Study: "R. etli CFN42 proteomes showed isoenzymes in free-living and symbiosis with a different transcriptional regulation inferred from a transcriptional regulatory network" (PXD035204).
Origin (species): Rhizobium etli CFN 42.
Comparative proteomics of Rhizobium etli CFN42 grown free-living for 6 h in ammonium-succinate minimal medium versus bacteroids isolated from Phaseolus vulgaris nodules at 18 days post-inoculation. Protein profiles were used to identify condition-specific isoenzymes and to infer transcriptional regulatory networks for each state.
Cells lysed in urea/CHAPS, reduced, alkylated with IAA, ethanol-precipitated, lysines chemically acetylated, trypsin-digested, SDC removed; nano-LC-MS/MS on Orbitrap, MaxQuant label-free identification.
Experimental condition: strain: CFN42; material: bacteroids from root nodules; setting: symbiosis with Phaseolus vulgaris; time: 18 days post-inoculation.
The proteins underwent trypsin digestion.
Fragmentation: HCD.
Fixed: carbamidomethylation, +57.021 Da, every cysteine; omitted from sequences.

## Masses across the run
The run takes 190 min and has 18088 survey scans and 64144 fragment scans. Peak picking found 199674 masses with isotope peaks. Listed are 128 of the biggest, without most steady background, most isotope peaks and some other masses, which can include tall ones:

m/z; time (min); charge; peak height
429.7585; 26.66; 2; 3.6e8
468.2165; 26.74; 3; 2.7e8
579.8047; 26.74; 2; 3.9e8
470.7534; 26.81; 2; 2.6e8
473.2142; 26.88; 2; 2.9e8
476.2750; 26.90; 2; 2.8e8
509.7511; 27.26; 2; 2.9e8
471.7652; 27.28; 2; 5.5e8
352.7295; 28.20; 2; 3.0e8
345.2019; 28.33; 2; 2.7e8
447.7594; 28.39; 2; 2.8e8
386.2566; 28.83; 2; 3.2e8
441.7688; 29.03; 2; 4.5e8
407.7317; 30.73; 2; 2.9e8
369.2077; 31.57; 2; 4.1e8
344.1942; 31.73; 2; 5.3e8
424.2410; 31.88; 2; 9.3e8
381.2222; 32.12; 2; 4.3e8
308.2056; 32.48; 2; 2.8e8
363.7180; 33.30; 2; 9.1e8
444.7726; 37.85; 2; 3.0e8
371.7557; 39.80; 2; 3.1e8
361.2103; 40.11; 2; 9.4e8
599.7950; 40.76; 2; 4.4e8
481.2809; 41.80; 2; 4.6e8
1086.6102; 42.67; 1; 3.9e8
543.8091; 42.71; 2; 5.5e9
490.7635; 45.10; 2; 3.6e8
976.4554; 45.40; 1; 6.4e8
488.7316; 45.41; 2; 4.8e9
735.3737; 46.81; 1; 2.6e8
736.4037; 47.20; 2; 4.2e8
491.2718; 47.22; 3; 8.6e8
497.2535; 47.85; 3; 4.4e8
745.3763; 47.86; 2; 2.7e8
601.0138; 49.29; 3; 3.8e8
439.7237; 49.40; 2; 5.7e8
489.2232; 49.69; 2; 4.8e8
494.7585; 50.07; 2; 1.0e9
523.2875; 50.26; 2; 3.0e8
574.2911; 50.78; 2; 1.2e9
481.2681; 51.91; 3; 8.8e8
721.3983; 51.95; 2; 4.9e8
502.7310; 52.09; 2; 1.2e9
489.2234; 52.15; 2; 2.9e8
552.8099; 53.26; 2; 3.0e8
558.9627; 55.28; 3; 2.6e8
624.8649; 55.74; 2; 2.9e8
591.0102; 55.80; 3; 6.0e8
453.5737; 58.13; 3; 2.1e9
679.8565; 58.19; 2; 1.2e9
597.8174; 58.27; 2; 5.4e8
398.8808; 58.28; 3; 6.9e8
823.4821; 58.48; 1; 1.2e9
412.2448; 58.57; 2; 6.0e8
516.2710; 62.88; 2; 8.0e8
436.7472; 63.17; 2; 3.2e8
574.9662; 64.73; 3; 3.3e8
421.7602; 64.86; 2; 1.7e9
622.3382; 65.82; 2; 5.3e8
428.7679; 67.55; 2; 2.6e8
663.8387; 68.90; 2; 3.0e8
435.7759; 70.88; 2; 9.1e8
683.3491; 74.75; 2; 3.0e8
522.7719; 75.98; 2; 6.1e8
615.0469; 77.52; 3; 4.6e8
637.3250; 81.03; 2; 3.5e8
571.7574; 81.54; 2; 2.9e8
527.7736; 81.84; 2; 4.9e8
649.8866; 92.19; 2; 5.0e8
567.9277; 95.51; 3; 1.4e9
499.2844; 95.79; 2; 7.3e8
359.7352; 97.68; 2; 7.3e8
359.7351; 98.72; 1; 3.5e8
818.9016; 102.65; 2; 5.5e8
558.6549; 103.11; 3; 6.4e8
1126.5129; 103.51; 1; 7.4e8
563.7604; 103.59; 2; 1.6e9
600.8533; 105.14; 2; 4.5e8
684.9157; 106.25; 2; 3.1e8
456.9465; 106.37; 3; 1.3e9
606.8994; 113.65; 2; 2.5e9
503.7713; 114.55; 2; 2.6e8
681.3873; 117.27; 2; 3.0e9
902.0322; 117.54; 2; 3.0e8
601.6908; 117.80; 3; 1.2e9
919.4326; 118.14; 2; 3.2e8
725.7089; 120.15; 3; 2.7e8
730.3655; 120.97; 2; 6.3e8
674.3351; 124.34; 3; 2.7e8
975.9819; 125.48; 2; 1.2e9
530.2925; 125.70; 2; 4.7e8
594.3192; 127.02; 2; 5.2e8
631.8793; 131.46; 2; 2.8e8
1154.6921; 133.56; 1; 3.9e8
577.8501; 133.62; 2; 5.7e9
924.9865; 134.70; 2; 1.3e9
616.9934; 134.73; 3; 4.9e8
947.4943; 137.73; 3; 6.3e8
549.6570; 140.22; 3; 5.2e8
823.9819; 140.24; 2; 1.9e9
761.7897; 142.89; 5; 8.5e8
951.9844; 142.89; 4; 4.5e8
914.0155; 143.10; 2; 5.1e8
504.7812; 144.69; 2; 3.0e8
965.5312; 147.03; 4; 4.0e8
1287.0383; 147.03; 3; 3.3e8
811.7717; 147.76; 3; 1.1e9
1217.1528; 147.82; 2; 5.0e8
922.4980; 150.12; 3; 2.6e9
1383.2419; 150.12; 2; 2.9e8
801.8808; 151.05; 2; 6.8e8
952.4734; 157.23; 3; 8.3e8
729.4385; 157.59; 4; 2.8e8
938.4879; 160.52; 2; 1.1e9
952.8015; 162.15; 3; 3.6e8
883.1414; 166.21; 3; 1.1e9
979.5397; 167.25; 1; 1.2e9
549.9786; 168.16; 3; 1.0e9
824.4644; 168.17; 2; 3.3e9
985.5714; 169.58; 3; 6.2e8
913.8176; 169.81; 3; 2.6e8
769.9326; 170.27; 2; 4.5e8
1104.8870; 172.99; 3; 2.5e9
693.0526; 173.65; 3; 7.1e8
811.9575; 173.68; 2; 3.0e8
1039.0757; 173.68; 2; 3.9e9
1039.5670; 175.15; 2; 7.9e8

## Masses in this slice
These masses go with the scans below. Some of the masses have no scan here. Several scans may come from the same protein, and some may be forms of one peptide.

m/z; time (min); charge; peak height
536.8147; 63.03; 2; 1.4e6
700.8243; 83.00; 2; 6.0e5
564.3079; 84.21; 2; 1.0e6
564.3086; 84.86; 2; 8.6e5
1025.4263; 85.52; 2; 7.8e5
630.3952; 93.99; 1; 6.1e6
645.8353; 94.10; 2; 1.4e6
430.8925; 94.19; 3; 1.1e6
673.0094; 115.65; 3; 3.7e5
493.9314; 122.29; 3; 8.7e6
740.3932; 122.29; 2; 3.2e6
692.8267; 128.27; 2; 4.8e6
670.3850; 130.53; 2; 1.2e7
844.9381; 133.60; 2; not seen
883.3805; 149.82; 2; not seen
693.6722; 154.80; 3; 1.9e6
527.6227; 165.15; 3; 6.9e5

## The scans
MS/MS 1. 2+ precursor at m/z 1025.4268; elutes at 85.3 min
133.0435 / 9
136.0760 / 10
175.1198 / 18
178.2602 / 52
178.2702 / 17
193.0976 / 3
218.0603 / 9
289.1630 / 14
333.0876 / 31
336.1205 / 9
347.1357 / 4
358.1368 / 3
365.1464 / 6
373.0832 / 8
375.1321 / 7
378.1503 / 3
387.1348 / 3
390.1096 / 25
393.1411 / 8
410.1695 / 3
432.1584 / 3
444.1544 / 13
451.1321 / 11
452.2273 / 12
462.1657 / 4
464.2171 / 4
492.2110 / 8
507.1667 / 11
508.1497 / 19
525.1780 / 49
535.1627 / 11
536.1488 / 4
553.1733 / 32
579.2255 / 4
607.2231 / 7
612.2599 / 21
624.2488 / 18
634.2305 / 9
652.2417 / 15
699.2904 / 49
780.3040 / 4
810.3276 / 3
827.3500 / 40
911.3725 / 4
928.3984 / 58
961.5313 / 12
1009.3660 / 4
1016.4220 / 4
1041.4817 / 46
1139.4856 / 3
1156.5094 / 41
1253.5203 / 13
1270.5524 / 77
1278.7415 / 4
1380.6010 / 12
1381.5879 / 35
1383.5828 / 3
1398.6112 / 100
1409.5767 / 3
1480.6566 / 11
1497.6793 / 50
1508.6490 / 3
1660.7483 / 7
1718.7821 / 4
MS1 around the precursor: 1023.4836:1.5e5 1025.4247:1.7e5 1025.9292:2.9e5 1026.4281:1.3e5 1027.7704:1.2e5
Candidates, best first:
1) CGDGYVQNDLTQSCYNR - 99%
Fragment assignments:
133.0435 a1
136.0760 immonium Y
175.1198 y1
218.0603 b2
289.1630 y2
333.0876 b3
336.1205 int(DGY)
358.1368 int(QND)
390.1096 b4
393.1411 int(GDGY)
452.2273 y3
525.1780 a5
535.1627 b5-H2O
553.1733 b5
612.2599 y4
624.2488 a6
634.2305 b6-H2O
652.2417 b6
699.2904 y5
780.3040 b7
810.3276 y6-NH3
827.3500 y6
911.3725 y7-NH3
928.3984 y7
1009.3660 b9
1016.4220 parent-H2O++
1041.4817 y8
1139.4856 y9-NH3
1156.5094 y9
1253.5203 y10-NH3
1270.5524 y10
1380.6010 y11-H2O
1381.5879 y11-NH3
1398.6112 y11
1480.6566 y12-NH3
1497.6793 y12
1660.7483 y13

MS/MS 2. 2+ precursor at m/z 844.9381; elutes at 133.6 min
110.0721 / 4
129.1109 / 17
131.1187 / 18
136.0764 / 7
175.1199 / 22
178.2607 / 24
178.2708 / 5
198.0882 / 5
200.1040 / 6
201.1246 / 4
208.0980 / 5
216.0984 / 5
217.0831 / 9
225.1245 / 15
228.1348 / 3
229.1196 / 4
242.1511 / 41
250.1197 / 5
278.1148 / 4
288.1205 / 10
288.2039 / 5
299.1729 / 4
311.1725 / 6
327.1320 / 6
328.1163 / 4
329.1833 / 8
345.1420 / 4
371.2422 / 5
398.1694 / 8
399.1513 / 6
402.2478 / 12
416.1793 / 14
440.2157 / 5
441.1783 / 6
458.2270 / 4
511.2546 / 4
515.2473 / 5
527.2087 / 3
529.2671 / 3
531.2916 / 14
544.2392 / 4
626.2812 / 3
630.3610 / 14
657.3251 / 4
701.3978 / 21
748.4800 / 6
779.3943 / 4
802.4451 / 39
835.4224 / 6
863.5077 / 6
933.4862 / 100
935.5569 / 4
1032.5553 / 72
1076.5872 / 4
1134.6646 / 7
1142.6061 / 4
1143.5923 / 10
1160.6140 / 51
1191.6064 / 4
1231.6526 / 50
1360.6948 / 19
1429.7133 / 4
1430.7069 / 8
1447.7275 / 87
Candidates, best first:
1) IQSEAQVMTAVENLR - 99%
Fragment assignments:
175.1199 y1
198.0882 int(QS-H2O)
200.1040 int(AQ)
201.1246 int(VE-CO)
216.0984 int(QS)
217.0831 int(SE)
225.1245 b2-NH3
228.1348 int(QV)
229.1196 int(VE)
242.1511 b2
288.1205 int(SEA)
288.2039 y2
299.1729 int(AQV)
311.1725 b3-H2O
327.1320 int(QSE-H2O)
329.1833 b3
345.1420 int(QSE)
402.2478 y3
416.1793 int(QSEA)
440.2157 b4-H2O
458.2270 b4
511.2546 b5-H2O
529.2671 b5
531.2916 y4
630.3610 y5
657.3251 b6
701.3978 y6
779.3943 y14-H2O++
802.4451 y7
933.4862 y8
1032.5553 y9
1142.6061 y10-H2O
1143.5923 y10-NH3
1160.6140 y10
1231.6526 y11
1360.6948 y12
1429.7133 y13-H2O
1430.7069 y13-NH3
1447.7275 y13

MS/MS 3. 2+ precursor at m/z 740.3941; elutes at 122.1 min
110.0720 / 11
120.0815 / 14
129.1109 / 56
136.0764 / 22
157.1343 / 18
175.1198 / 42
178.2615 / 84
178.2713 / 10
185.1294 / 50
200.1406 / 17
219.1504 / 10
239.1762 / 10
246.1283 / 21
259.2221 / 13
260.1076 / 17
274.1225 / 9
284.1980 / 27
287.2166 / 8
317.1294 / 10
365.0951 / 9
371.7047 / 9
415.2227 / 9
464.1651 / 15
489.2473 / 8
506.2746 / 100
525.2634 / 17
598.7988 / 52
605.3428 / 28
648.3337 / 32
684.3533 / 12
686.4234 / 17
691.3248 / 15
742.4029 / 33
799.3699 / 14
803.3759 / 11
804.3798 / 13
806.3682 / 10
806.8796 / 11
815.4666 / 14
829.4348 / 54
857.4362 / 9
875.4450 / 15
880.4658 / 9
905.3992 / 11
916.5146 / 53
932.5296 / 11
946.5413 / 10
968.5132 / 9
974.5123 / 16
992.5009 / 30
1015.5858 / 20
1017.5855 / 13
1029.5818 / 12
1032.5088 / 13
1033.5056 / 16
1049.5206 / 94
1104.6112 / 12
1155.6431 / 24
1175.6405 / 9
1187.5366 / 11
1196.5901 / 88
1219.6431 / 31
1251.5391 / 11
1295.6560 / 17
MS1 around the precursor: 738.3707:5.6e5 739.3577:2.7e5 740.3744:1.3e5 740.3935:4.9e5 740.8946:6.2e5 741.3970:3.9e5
Candidates, best first:
1) LAVFGYSHVPSFR - 99%
Fragment assignments:
110.0720 immonium H
120.0815 immonium F
136.0764 immonium Y
157.1343 a2
175.1198 y1
185.1294 b2
284.1980 b3
371.7047 y6++
415.2227 y7++
489.2473 y4-NH3
506.2746 y4
525.2634 y9++
598.7988 y10++
605.3428 y5
648.3337 y11++
742.4029 y6
829.4348 y7
857.4362 b8-H2O
875.4450 b8
974.5123 b9
992.5009 y8
1049.5206 y9
1196.5901 y10
1295.6560 y11

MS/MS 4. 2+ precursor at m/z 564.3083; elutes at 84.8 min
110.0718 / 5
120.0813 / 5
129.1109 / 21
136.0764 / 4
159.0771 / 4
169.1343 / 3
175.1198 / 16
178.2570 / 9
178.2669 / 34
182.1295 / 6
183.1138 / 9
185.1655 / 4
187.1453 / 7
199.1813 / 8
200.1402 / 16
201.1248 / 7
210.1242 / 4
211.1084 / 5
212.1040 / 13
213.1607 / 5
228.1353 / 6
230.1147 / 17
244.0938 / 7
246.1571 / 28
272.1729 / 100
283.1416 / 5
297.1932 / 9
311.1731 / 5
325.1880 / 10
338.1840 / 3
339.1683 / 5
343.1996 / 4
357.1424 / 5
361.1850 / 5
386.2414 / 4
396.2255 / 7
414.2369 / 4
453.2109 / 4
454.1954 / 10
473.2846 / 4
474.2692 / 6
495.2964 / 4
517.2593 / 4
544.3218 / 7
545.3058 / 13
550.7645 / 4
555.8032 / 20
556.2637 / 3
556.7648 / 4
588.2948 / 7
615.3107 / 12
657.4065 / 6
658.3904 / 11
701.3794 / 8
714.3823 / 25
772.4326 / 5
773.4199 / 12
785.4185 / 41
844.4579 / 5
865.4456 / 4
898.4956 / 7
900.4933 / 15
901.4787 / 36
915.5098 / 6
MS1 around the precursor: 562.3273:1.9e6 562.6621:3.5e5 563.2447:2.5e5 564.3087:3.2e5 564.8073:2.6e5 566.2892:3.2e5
Candidates, best first:
1) GATIAVEVDPR - 99%
Fragment assignments:
175.1198 y1
212.1040 b3-H2O
230.1147 b3
272.1729 y2
325.1880 b4-H2O
343.1996 b4
386.2414 a5
396.2255 b5-H2O
414.2369 b5
495.2964 b6-H2O
615.3107 y5
714.3823 y6
785.4185 y7
898.4956 y8

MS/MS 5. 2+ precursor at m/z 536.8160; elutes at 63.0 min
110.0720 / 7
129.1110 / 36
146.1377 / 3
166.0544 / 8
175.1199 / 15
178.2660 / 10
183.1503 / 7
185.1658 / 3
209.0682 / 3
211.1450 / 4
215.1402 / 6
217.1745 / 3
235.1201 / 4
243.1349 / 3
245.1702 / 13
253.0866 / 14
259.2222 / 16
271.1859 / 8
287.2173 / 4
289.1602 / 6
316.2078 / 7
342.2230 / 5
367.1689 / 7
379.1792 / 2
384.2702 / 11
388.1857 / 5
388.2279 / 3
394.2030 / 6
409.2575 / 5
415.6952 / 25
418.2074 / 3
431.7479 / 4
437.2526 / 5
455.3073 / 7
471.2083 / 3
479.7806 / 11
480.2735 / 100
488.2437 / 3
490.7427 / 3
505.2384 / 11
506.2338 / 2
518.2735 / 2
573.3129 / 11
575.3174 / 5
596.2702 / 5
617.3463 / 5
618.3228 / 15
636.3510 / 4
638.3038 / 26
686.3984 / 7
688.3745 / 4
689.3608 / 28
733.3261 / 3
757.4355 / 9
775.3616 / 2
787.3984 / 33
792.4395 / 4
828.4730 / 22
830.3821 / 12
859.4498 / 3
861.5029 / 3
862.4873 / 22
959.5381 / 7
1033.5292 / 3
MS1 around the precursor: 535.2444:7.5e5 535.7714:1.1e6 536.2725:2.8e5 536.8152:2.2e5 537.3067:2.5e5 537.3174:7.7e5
Candidates, best first: no peptide assigned

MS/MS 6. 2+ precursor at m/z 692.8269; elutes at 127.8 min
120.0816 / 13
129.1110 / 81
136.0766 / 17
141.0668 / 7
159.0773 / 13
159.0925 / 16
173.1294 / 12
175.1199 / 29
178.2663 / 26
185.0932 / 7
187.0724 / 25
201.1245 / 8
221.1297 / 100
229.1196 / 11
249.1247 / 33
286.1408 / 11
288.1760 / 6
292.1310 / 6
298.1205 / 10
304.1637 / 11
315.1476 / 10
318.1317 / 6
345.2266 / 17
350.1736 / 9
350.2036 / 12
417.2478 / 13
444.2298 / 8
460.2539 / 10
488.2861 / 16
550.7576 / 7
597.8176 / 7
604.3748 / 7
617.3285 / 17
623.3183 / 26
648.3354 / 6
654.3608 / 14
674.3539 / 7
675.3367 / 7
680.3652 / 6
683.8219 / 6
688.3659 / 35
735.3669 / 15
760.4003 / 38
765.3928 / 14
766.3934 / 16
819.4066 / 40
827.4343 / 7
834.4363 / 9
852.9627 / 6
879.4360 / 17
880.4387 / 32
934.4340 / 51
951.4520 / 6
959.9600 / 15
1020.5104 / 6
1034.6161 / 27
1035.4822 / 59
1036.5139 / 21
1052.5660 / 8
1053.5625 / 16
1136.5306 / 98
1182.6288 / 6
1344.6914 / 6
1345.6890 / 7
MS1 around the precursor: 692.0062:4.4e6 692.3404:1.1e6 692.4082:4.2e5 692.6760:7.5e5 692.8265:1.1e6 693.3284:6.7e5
Candidates, best first:
1) TFTTDMAEALER - 99%
Fragment assignments:
120.0816 immonium F
175.1199 y1
221.1297 a2
249.1247 b2
304.1637 y2
318.1317 int(TTD)
350.1736 b3
417.2478 y3
488.2861 y4
617.3285 y5
683.8219 parent-H2O++
688.3659 y6
819.4066 y7
934.4340 y8
1035.4822 y9
1136.5306 y10

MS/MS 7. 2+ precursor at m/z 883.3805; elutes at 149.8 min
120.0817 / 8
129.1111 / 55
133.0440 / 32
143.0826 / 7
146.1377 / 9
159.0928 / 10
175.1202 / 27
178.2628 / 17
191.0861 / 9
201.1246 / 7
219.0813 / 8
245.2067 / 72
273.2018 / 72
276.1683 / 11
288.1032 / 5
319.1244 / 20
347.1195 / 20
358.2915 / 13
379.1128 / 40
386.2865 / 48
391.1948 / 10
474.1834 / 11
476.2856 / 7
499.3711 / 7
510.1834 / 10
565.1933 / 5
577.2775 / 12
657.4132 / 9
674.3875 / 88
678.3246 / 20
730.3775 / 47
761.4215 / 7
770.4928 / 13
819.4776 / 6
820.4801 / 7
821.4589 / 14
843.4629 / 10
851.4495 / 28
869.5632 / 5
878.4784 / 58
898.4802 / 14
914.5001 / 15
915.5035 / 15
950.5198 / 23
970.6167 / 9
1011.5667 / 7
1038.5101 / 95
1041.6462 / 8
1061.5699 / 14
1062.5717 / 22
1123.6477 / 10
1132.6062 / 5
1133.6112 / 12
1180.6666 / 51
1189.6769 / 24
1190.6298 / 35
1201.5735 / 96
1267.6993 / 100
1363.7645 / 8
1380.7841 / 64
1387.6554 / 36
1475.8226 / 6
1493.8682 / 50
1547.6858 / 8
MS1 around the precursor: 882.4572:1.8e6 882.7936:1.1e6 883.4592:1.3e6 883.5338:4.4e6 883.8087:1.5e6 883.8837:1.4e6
Candidates, best first:
1) SMCWYCGFPTSITR - 99%
Fragment assignments:
120.0817 immonium F
133.0440 immonium C(cam)
159.0928 immonium W
175.1202 y1
191.0861 a2
219.0813 b2
276.1683 y2
379.1128 b3
476.2856 y4
510.1834 int(CWY)
565.1933 b4
674.3875 y6
821.4589 y7
878.4784 y8
1038.5101 y9
1201.5735 y10
1387.6554 y11
1547.6858 y12

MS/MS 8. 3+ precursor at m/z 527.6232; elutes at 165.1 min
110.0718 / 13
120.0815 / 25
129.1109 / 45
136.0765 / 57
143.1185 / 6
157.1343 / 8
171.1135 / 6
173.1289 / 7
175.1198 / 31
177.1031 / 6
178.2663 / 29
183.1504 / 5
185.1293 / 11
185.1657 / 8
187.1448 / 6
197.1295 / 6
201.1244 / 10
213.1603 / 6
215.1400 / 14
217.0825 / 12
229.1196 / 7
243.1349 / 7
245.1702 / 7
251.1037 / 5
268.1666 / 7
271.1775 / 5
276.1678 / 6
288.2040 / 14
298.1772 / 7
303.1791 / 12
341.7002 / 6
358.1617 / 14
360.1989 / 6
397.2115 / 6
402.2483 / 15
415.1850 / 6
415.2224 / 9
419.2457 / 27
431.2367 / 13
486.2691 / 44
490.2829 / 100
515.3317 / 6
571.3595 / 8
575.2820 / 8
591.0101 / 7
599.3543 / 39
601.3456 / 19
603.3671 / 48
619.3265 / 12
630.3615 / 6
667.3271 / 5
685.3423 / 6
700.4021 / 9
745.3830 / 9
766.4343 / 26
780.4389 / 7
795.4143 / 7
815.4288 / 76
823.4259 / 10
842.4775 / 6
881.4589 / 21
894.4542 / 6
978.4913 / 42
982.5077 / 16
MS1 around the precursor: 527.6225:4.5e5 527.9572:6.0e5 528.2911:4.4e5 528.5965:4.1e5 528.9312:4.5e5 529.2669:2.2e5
Candidates, best first:
1) RDTLITDYLAMLR - 99%
Fragment assignments:
136.0765 immonium Y
157.1343 int(LA-CO)
175.1198 y1
185.1293 int(LA)
187.1448 int(TL-CO)
197.1295 int(TL-H2O)
215.1400 int(TL)
217.0825 int(DT)
271.1775 y2-NH3
288.2040 y2
341.7002 b6-H2O++
419.2457 y3
486.2691 b4
490.2829 y4
571.3595 a5
599.3543 b5
603.3671 y5
700.4021 b6
766.4343 y6
815.4288 b7
881.4589 y7
978.4913 b8
982.5077 y8

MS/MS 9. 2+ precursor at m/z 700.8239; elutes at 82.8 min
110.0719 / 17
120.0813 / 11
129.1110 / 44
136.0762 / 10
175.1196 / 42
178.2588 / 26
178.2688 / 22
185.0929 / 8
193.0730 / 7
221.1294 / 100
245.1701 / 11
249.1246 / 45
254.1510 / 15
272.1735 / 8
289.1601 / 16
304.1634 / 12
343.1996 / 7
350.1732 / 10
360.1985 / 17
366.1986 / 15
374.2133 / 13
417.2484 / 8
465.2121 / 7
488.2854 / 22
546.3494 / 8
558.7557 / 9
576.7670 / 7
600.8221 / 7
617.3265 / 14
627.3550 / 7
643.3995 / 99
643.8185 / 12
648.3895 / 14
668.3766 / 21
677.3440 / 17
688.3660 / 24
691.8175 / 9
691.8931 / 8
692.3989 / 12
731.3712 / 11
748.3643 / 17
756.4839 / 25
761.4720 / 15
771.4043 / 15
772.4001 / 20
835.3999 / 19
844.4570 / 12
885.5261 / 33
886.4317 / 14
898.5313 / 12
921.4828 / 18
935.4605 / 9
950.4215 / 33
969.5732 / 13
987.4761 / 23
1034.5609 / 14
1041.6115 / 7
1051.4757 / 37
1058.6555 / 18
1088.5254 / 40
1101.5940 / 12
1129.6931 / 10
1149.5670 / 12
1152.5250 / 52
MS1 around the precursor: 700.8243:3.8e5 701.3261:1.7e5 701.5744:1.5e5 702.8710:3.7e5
Against scan 6, the neutral mass is about 15.99 Da heavier. Shared peaks include scan 6's b2, b3, y1, y2, y3, y4, y5 and y6. Shifted by that mass: that scan's y7 to 835.3999, y8 to 950.4215, y9 to 1051.4757, y10 to 1152.5250.
Candidates, best first:
1) TFTTDM[+15.9949]AEALER - 99%
Fragment assignments:
120.0813 immonium F
175.1196 y1
221.1294 a2
249.1246 b2
304.1634 y2
350.1732 b3
417.2484 y3
488.2854 y4
576.7670 y10++
617.3265 y5
688.3660 y6
691.8175 parent-H2O++
771.4043 y7-CH4SO
835.3999 y7
886.4317 y8-CH4SO
950.4215 y8
987.4761 y9-CH4SO
1051.4757 y9
1088.5254 y10-CH4SO
1152.5250 y10

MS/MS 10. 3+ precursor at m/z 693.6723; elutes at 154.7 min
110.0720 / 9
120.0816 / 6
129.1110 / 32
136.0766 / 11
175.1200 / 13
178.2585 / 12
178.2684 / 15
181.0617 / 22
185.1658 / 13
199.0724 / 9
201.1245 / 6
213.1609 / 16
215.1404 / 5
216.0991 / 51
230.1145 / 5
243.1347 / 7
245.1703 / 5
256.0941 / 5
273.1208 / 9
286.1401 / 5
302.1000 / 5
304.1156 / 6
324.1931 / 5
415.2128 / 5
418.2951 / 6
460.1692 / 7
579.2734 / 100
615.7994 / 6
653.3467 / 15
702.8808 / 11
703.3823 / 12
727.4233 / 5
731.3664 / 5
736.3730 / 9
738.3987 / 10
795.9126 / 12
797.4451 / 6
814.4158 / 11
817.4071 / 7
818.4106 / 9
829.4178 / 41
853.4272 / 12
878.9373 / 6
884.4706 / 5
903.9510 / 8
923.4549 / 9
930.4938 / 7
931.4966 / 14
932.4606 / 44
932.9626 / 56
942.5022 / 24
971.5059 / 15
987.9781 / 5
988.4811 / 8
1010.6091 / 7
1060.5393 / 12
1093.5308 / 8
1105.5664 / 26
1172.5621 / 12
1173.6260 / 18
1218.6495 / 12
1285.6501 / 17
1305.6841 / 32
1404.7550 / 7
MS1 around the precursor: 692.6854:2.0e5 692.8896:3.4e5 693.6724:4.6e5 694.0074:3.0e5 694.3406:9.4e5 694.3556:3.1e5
Candidates, best first:
1) SQGTDDAVSLYLHIPFCR - 99%
Fragment assignments:
110.0720 immonium H
120.0816 immonium F
136.0766 immonium Y
175.1200 y1
199.0724 b2-NH3
201.1245 int(SL)
216.0991 b2
256.0941 b3-NH3
273.1208 b3
286.1401 int(DAV)
302.1000 int(DDA)
415.2128 y6++
579.2734 y4
653.3467 y10++
702.8808 y11++
703.3823 y11++ isotope
738.3987 y12++
795.9126 y13++
829.4178 y6
853.4272 y14++
903.9510 y15++
923.4549 y16-H2O++
932.4606 y16++
932.9626 y16++ isotope
942.5022 y7
987.9781 y17-NH3++
988.4811 y17-NH3++ isotope
1105.5664 y8
1218.6495 y9
1305.6841 y10
1404.7550 y11

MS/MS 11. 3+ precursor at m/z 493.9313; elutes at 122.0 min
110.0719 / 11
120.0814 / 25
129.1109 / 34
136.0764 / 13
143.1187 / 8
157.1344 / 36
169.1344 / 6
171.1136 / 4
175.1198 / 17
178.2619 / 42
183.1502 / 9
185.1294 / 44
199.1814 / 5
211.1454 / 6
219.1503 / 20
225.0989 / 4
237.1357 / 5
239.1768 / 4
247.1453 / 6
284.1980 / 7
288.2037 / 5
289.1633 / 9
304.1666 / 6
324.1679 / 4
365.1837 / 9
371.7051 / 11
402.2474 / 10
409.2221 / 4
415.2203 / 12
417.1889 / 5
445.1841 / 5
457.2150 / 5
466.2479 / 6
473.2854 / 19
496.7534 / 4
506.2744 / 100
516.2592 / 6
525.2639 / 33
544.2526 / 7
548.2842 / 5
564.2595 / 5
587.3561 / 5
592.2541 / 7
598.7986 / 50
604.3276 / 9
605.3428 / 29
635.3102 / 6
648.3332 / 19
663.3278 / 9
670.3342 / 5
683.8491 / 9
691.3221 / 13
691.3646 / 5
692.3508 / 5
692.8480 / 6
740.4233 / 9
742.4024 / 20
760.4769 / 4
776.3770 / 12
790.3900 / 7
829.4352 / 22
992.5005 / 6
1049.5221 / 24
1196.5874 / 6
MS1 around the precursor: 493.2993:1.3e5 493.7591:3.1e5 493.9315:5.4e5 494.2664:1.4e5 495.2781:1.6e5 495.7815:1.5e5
Same neutral mass as scan 3, in a different charge state and at about the same time. Recurring here: scan 3's y7, y7++, y8, y9, y9++, y10, y10++ and y11++.
Candidates, best first:
1) LAVFGYSHVPSFR - 99%
Fragment assignments:
110.0719 immonium H
120.0814 immonium F
136.0764 immonium Y
143.1187 int(AV-CO)
157.1344 a2
171.1136 int(AV)
175.1198 y1
185.1294 b2
219.1503 int(VF-CO)
225.0989 int(SH)
237.1357 int(HV)
247.1453 int(VF)
284.1980 b3
304.1666 int(VFG)
324.1679 int(SHV)
371.7051 y6++
409.2221 y3
415.2203 y7++
445.1841 int(GYSH)
496.7534 y8++
506.2744 y4
516.2592 y9-H2O++
525.2639 y9++
598.7986 y10++
605.3428 y5
648.3332 y11++
683.8491 y12++
742.4024 y6
829.4352 y7
992.5005 y8
1049.5221 y9
1196.5874 y10

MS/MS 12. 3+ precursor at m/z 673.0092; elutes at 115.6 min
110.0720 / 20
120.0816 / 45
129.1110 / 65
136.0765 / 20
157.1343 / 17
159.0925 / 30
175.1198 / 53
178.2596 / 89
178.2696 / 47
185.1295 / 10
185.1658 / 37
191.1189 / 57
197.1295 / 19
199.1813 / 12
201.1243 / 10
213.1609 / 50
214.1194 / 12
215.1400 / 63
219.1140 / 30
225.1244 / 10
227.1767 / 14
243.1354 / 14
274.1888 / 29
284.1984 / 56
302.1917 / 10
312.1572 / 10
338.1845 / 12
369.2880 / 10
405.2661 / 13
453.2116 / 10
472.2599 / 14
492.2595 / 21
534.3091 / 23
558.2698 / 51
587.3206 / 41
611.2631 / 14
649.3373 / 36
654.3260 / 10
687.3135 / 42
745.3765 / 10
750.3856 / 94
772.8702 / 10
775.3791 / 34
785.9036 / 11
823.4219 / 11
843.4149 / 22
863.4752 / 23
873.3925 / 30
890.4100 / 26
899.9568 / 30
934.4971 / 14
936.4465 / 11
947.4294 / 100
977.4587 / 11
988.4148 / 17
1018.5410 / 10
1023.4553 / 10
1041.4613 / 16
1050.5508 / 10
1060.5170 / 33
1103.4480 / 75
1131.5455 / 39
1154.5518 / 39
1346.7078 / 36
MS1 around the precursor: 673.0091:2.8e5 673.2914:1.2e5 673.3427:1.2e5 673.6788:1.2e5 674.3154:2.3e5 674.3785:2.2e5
Candidates, best first: unknown

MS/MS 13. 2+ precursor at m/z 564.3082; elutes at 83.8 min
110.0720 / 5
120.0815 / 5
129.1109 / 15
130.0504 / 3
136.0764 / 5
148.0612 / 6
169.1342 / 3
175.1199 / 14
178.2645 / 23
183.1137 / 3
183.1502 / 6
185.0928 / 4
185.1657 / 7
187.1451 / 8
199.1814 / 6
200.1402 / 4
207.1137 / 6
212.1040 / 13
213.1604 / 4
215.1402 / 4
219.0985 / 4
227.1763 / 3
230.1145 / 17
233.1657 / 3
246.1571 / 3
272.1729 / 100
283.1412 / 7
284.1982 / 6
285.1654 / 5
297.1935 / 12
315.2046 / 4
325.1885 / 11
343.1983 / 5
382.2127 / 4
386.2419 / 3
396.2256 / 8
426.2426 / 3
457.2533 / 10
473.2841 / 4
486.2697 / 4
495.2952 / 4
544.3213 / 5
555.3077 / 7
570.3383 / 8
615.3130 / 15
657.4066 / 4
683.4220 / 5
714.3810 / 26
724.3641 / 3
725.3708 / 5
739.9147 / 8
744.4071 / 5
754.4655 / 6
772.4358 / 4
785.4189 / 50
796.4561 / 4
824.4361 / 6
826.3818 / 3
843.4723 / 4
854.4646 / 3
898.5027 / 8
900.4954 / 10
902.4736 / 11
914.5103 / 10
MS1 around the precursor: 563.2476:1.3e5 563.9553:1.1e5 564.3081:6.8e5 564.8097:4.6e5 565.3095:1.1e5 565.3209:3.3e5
Same precursor as scan 4. The peaks in common include that scan's b3, b4, y1, y2, y5, y6, y7 and y8.
Candidates, best first:
1) GATIAVEVDPR - 99%
Fragment assignments:
175.1199 y1
187.1451 int(TI-CO)
212.1040 b3-H2O
215.1402 int(TI)
230.1145 b3
272.1729 y2
284.1982 int(IAV)
315.2046 a4
325.1885 b4-H2O
343.1983 b4
396.2256 b5-H2O
486.2697 y4
495.2952 b6-H2O
555.3077 parent-H2O++
615.3130 y5
714.3810 y6
785.4189 y7
898.5027 y8

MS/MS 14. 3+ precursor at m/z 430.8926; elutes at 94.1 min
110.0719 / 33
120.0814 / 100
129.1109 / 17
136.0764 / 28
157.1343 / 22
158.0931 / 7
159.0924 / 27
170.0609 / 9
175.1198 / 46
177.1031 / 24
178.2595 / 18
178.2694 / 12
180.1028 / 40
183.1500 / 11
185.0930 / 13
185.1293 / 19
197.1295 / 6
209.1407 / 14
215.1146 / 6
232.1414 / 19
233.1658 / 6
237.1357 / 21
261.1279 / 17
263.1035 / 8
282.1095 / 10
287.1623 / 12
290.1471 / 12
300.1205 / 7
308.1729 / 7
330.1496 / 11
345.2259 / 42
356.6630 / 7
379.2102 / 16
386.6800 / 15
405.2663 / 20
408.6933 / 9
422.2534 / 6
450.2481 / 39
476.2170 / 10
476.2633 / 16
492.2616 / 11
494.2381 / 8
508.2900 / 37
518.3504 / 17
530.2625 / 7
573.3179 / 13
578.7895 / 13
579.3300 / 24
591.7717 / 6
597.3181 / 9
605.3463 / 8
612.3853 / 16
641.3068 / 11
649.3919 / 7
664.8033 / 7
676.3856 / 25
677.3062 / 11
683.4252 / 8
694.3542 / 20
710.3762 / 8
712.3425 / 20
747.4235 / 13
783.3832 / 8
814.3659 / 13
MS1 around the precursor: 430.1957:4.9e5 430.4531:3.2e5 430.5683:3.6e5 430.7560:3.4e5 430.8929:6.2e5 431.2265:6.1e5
Candidates, best first:
1) HVAAAFDAYLGR - 99%
Fragment assignments:
110.0719 immonium H
120.0814 immonium F
136.0764 immonium Y
158.0931 y1-NH3
175.1198 y1
209.1407 a2
215.1146 y2-NH3
232.1414 y2
237.1357 b2
263.1035 int(FD)
308.1729 b3
345.2259 y3
379.2102 b4
422.2534 a5
450.2481 b5
508.2900 y4
579.3300 y5
597.3181 b6
694.3542 y6
712.3425 b7
783.3832 b8

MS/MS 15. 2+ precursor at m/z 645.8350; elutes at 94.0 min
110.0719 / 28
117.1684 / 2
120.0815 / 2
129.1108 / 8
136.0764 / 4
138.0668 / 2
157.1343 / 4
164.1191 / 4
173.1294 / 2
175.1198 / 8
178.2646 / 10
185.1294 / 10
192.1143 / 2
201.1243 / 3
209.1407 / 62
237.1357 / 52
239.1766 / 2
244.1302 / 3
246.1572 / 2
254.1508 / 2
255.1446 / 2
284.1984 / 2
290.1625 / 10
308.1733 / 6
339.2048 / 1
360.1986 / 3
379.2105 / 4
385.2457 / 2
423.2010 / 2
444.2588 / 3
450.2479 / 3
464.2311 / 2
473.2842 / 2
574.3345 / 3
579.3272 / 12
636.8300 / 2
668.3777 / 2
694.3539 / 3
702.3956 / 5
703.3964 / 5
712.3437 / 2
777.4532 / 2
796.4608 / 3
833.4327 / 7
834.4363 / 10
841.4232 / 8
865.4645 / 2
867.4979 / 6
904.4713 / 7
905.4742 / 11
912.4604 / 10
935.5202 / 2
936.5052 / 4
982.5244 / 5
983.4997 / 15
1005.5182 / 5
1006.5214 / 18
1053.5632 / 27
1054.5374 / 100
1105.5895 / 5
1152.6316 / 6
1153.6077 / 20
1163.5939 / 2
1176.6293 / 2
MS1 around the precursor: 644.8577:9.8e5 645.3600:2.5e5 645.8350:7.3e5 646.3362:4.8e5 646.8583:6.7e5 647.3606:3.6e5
The same neutral mass as scan 14, at another charge and at about the same time. Shared peaks include scan 14's b2, b3, b4, b5, b7, y1, y5 and y6.
Candidates, best first:
1) HVAAAFDAYLGR - 99%
Fragment assignments:
110.0719 immonium H
120.0815 immonium F
136.0764 immonium Y
175.1198 y1
209.1407 a2
237.1357 b2
290.1625 b3-H2O
308.1733 b3
379.2105 b4
450.2479 b5
579.3272 y5
636.8300 parent-H2O++
694.3539 y6
712.3437 b7
841.4232 y7
912.4604 y8
983.4997 y9
1054.5374 y10
1153.6077 y11
Apparently also in the isolation window: LAVTAMQTIGQR (2+), giving b2 185.1294, b3 284.1984, y3 360.1986, b4 385.2457, y4 473.2842, y5 574.3345, y6 702.3956, y7 833.4327, y8 904.4713, y9 1005.5182

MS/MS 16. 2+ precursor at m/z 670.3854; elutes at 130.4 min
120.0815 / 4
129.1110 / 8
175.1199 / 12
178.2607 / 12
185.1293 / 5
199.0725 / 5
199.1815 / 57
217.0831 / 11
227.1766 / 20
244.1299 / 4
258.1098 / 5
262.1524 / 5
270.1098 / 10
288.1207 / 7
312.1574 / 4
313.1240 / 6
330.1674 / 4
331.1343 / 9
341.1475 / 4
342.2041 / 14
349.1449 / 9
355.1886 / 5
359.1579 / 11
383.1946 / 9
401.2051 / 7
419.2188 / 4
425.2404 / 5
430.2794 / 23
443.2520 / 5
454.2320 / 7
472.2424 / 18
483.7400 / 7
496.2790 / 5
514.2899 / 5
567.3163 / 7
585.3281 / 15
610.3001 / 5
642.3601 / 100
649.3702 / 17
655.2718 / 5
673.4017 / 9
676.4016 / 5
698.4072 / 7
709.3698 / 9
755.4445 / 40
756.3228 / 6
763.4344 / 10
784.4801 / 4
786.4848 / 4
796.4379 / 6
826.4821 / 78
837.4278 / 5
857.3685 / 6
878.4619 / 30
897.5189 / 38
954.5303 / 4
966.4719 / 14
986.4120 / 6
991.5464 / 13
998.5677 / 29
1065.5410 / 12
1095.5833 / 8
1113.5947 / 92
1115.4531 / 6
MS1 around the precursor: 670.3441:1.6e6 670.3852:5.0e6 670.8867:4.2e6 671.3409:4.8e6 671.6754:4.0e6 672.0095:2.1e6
Candidates, best first:
1) LIDTAALPDIAAR - 99%
Fragment assignments:
175.1199 y1
185.1293 int(AL)
199.0725 int(DT-H2O)
199.1815 a2
217.0831 int(DT)
227.1766 b2
244.1299 int(TAA)
270.1098 int(DTA-H2O)
288.1207 int(DTA)
312.1574 int(IDT-H2O)
330.1674 int(IDT)
342.2041 b3
359.1579 int(DTAA)
401.2051 int(IDTA)
425.2404 b4-H2O
430.2794 y4
443.2520 b4
496.2790 b5-H2O
514.2899 b5
567.3163 b6-H2O
585.3281 b6
642.3601 y6
698.4072 b7
755.4445 y7
826.4821 y8
897.5189 y9
998.5677 y10
1095.5833 y11-H2O
1113.5947 y11

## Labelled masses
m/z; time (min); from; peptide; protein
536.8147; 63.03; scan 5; unlabelled; -
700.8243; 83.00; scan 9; TFTTDM[+15.9949]AEALER; Coproporphyrinogen-III oxidase (Q8KLE7)
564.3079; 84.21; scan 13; GATIAVEVDPR; Coproporphyrinogen-III oxidase (Q8KLE7)
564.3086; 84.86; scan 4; GATIAVEVDPR; Coproporphyrinogen-III oxidase (Q8KLE7)
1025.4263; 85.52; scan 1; CGDGYVQNDLTQSCYNR; Coproporphyrinogen-III oxidase (Q8KLE7)
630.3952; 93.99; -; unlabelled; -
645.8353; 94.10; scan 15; HVAAAFDAYLGR; Coproporphyrinogen-III oxidase (Q8KLE7)
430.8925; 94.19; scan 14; HVAAAFDAYLGR; Coproporphyrinogen-III oxidase (Q8KLE7)
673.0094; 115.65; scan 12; unlabelled; -
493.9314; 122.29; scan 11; LAVFGYSHVPSFR; Coproporphyrinogen-III oxidase (Q8KLE7)
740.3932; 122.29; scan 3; LAVFGYSHVPSFR; Coproporphyrinogen-III oxidase (Q8KLE7)
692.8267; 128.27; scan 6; TFTTDMAEALER; Coproporphyrinogen-III oxidase (Q8KLE7)
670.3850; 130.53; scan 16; LIDTAALPDIAAR; Coproporphyrinogen-III oxidase (Q8KLE7)
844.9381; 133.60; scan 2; IQSEAQVMTAVENLR; Coproporphyrinogen-III oxidase (Q8KLE7)
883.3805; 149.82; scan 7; SMCWYCGFPTSITR; Coproporphyrinogen-III oxidase (Q8KLE7)
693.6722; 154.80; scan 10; SQGTDDAVSLYLHIPFCR; Coproporphyrinogen-III oxidase (Q8KLE7)
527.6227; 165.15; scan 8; RDTLITDYLAMLR; Coproporphyrinogen-III oxidase (Q8KLE7)

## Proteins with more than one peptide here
- Scans 1, 2, 3, 4, 6, 7, 8, 9, 10, 11, 13, 14, 15 and 16: 10 peptides of Coproporphyrinogen-III oxidase (RHE_PD00262, Q8KLE7). These scans cover residues 61-105, 155-177, 201-215, 253-265, 270-282, 348-364 and 450-461 of its 464 residues.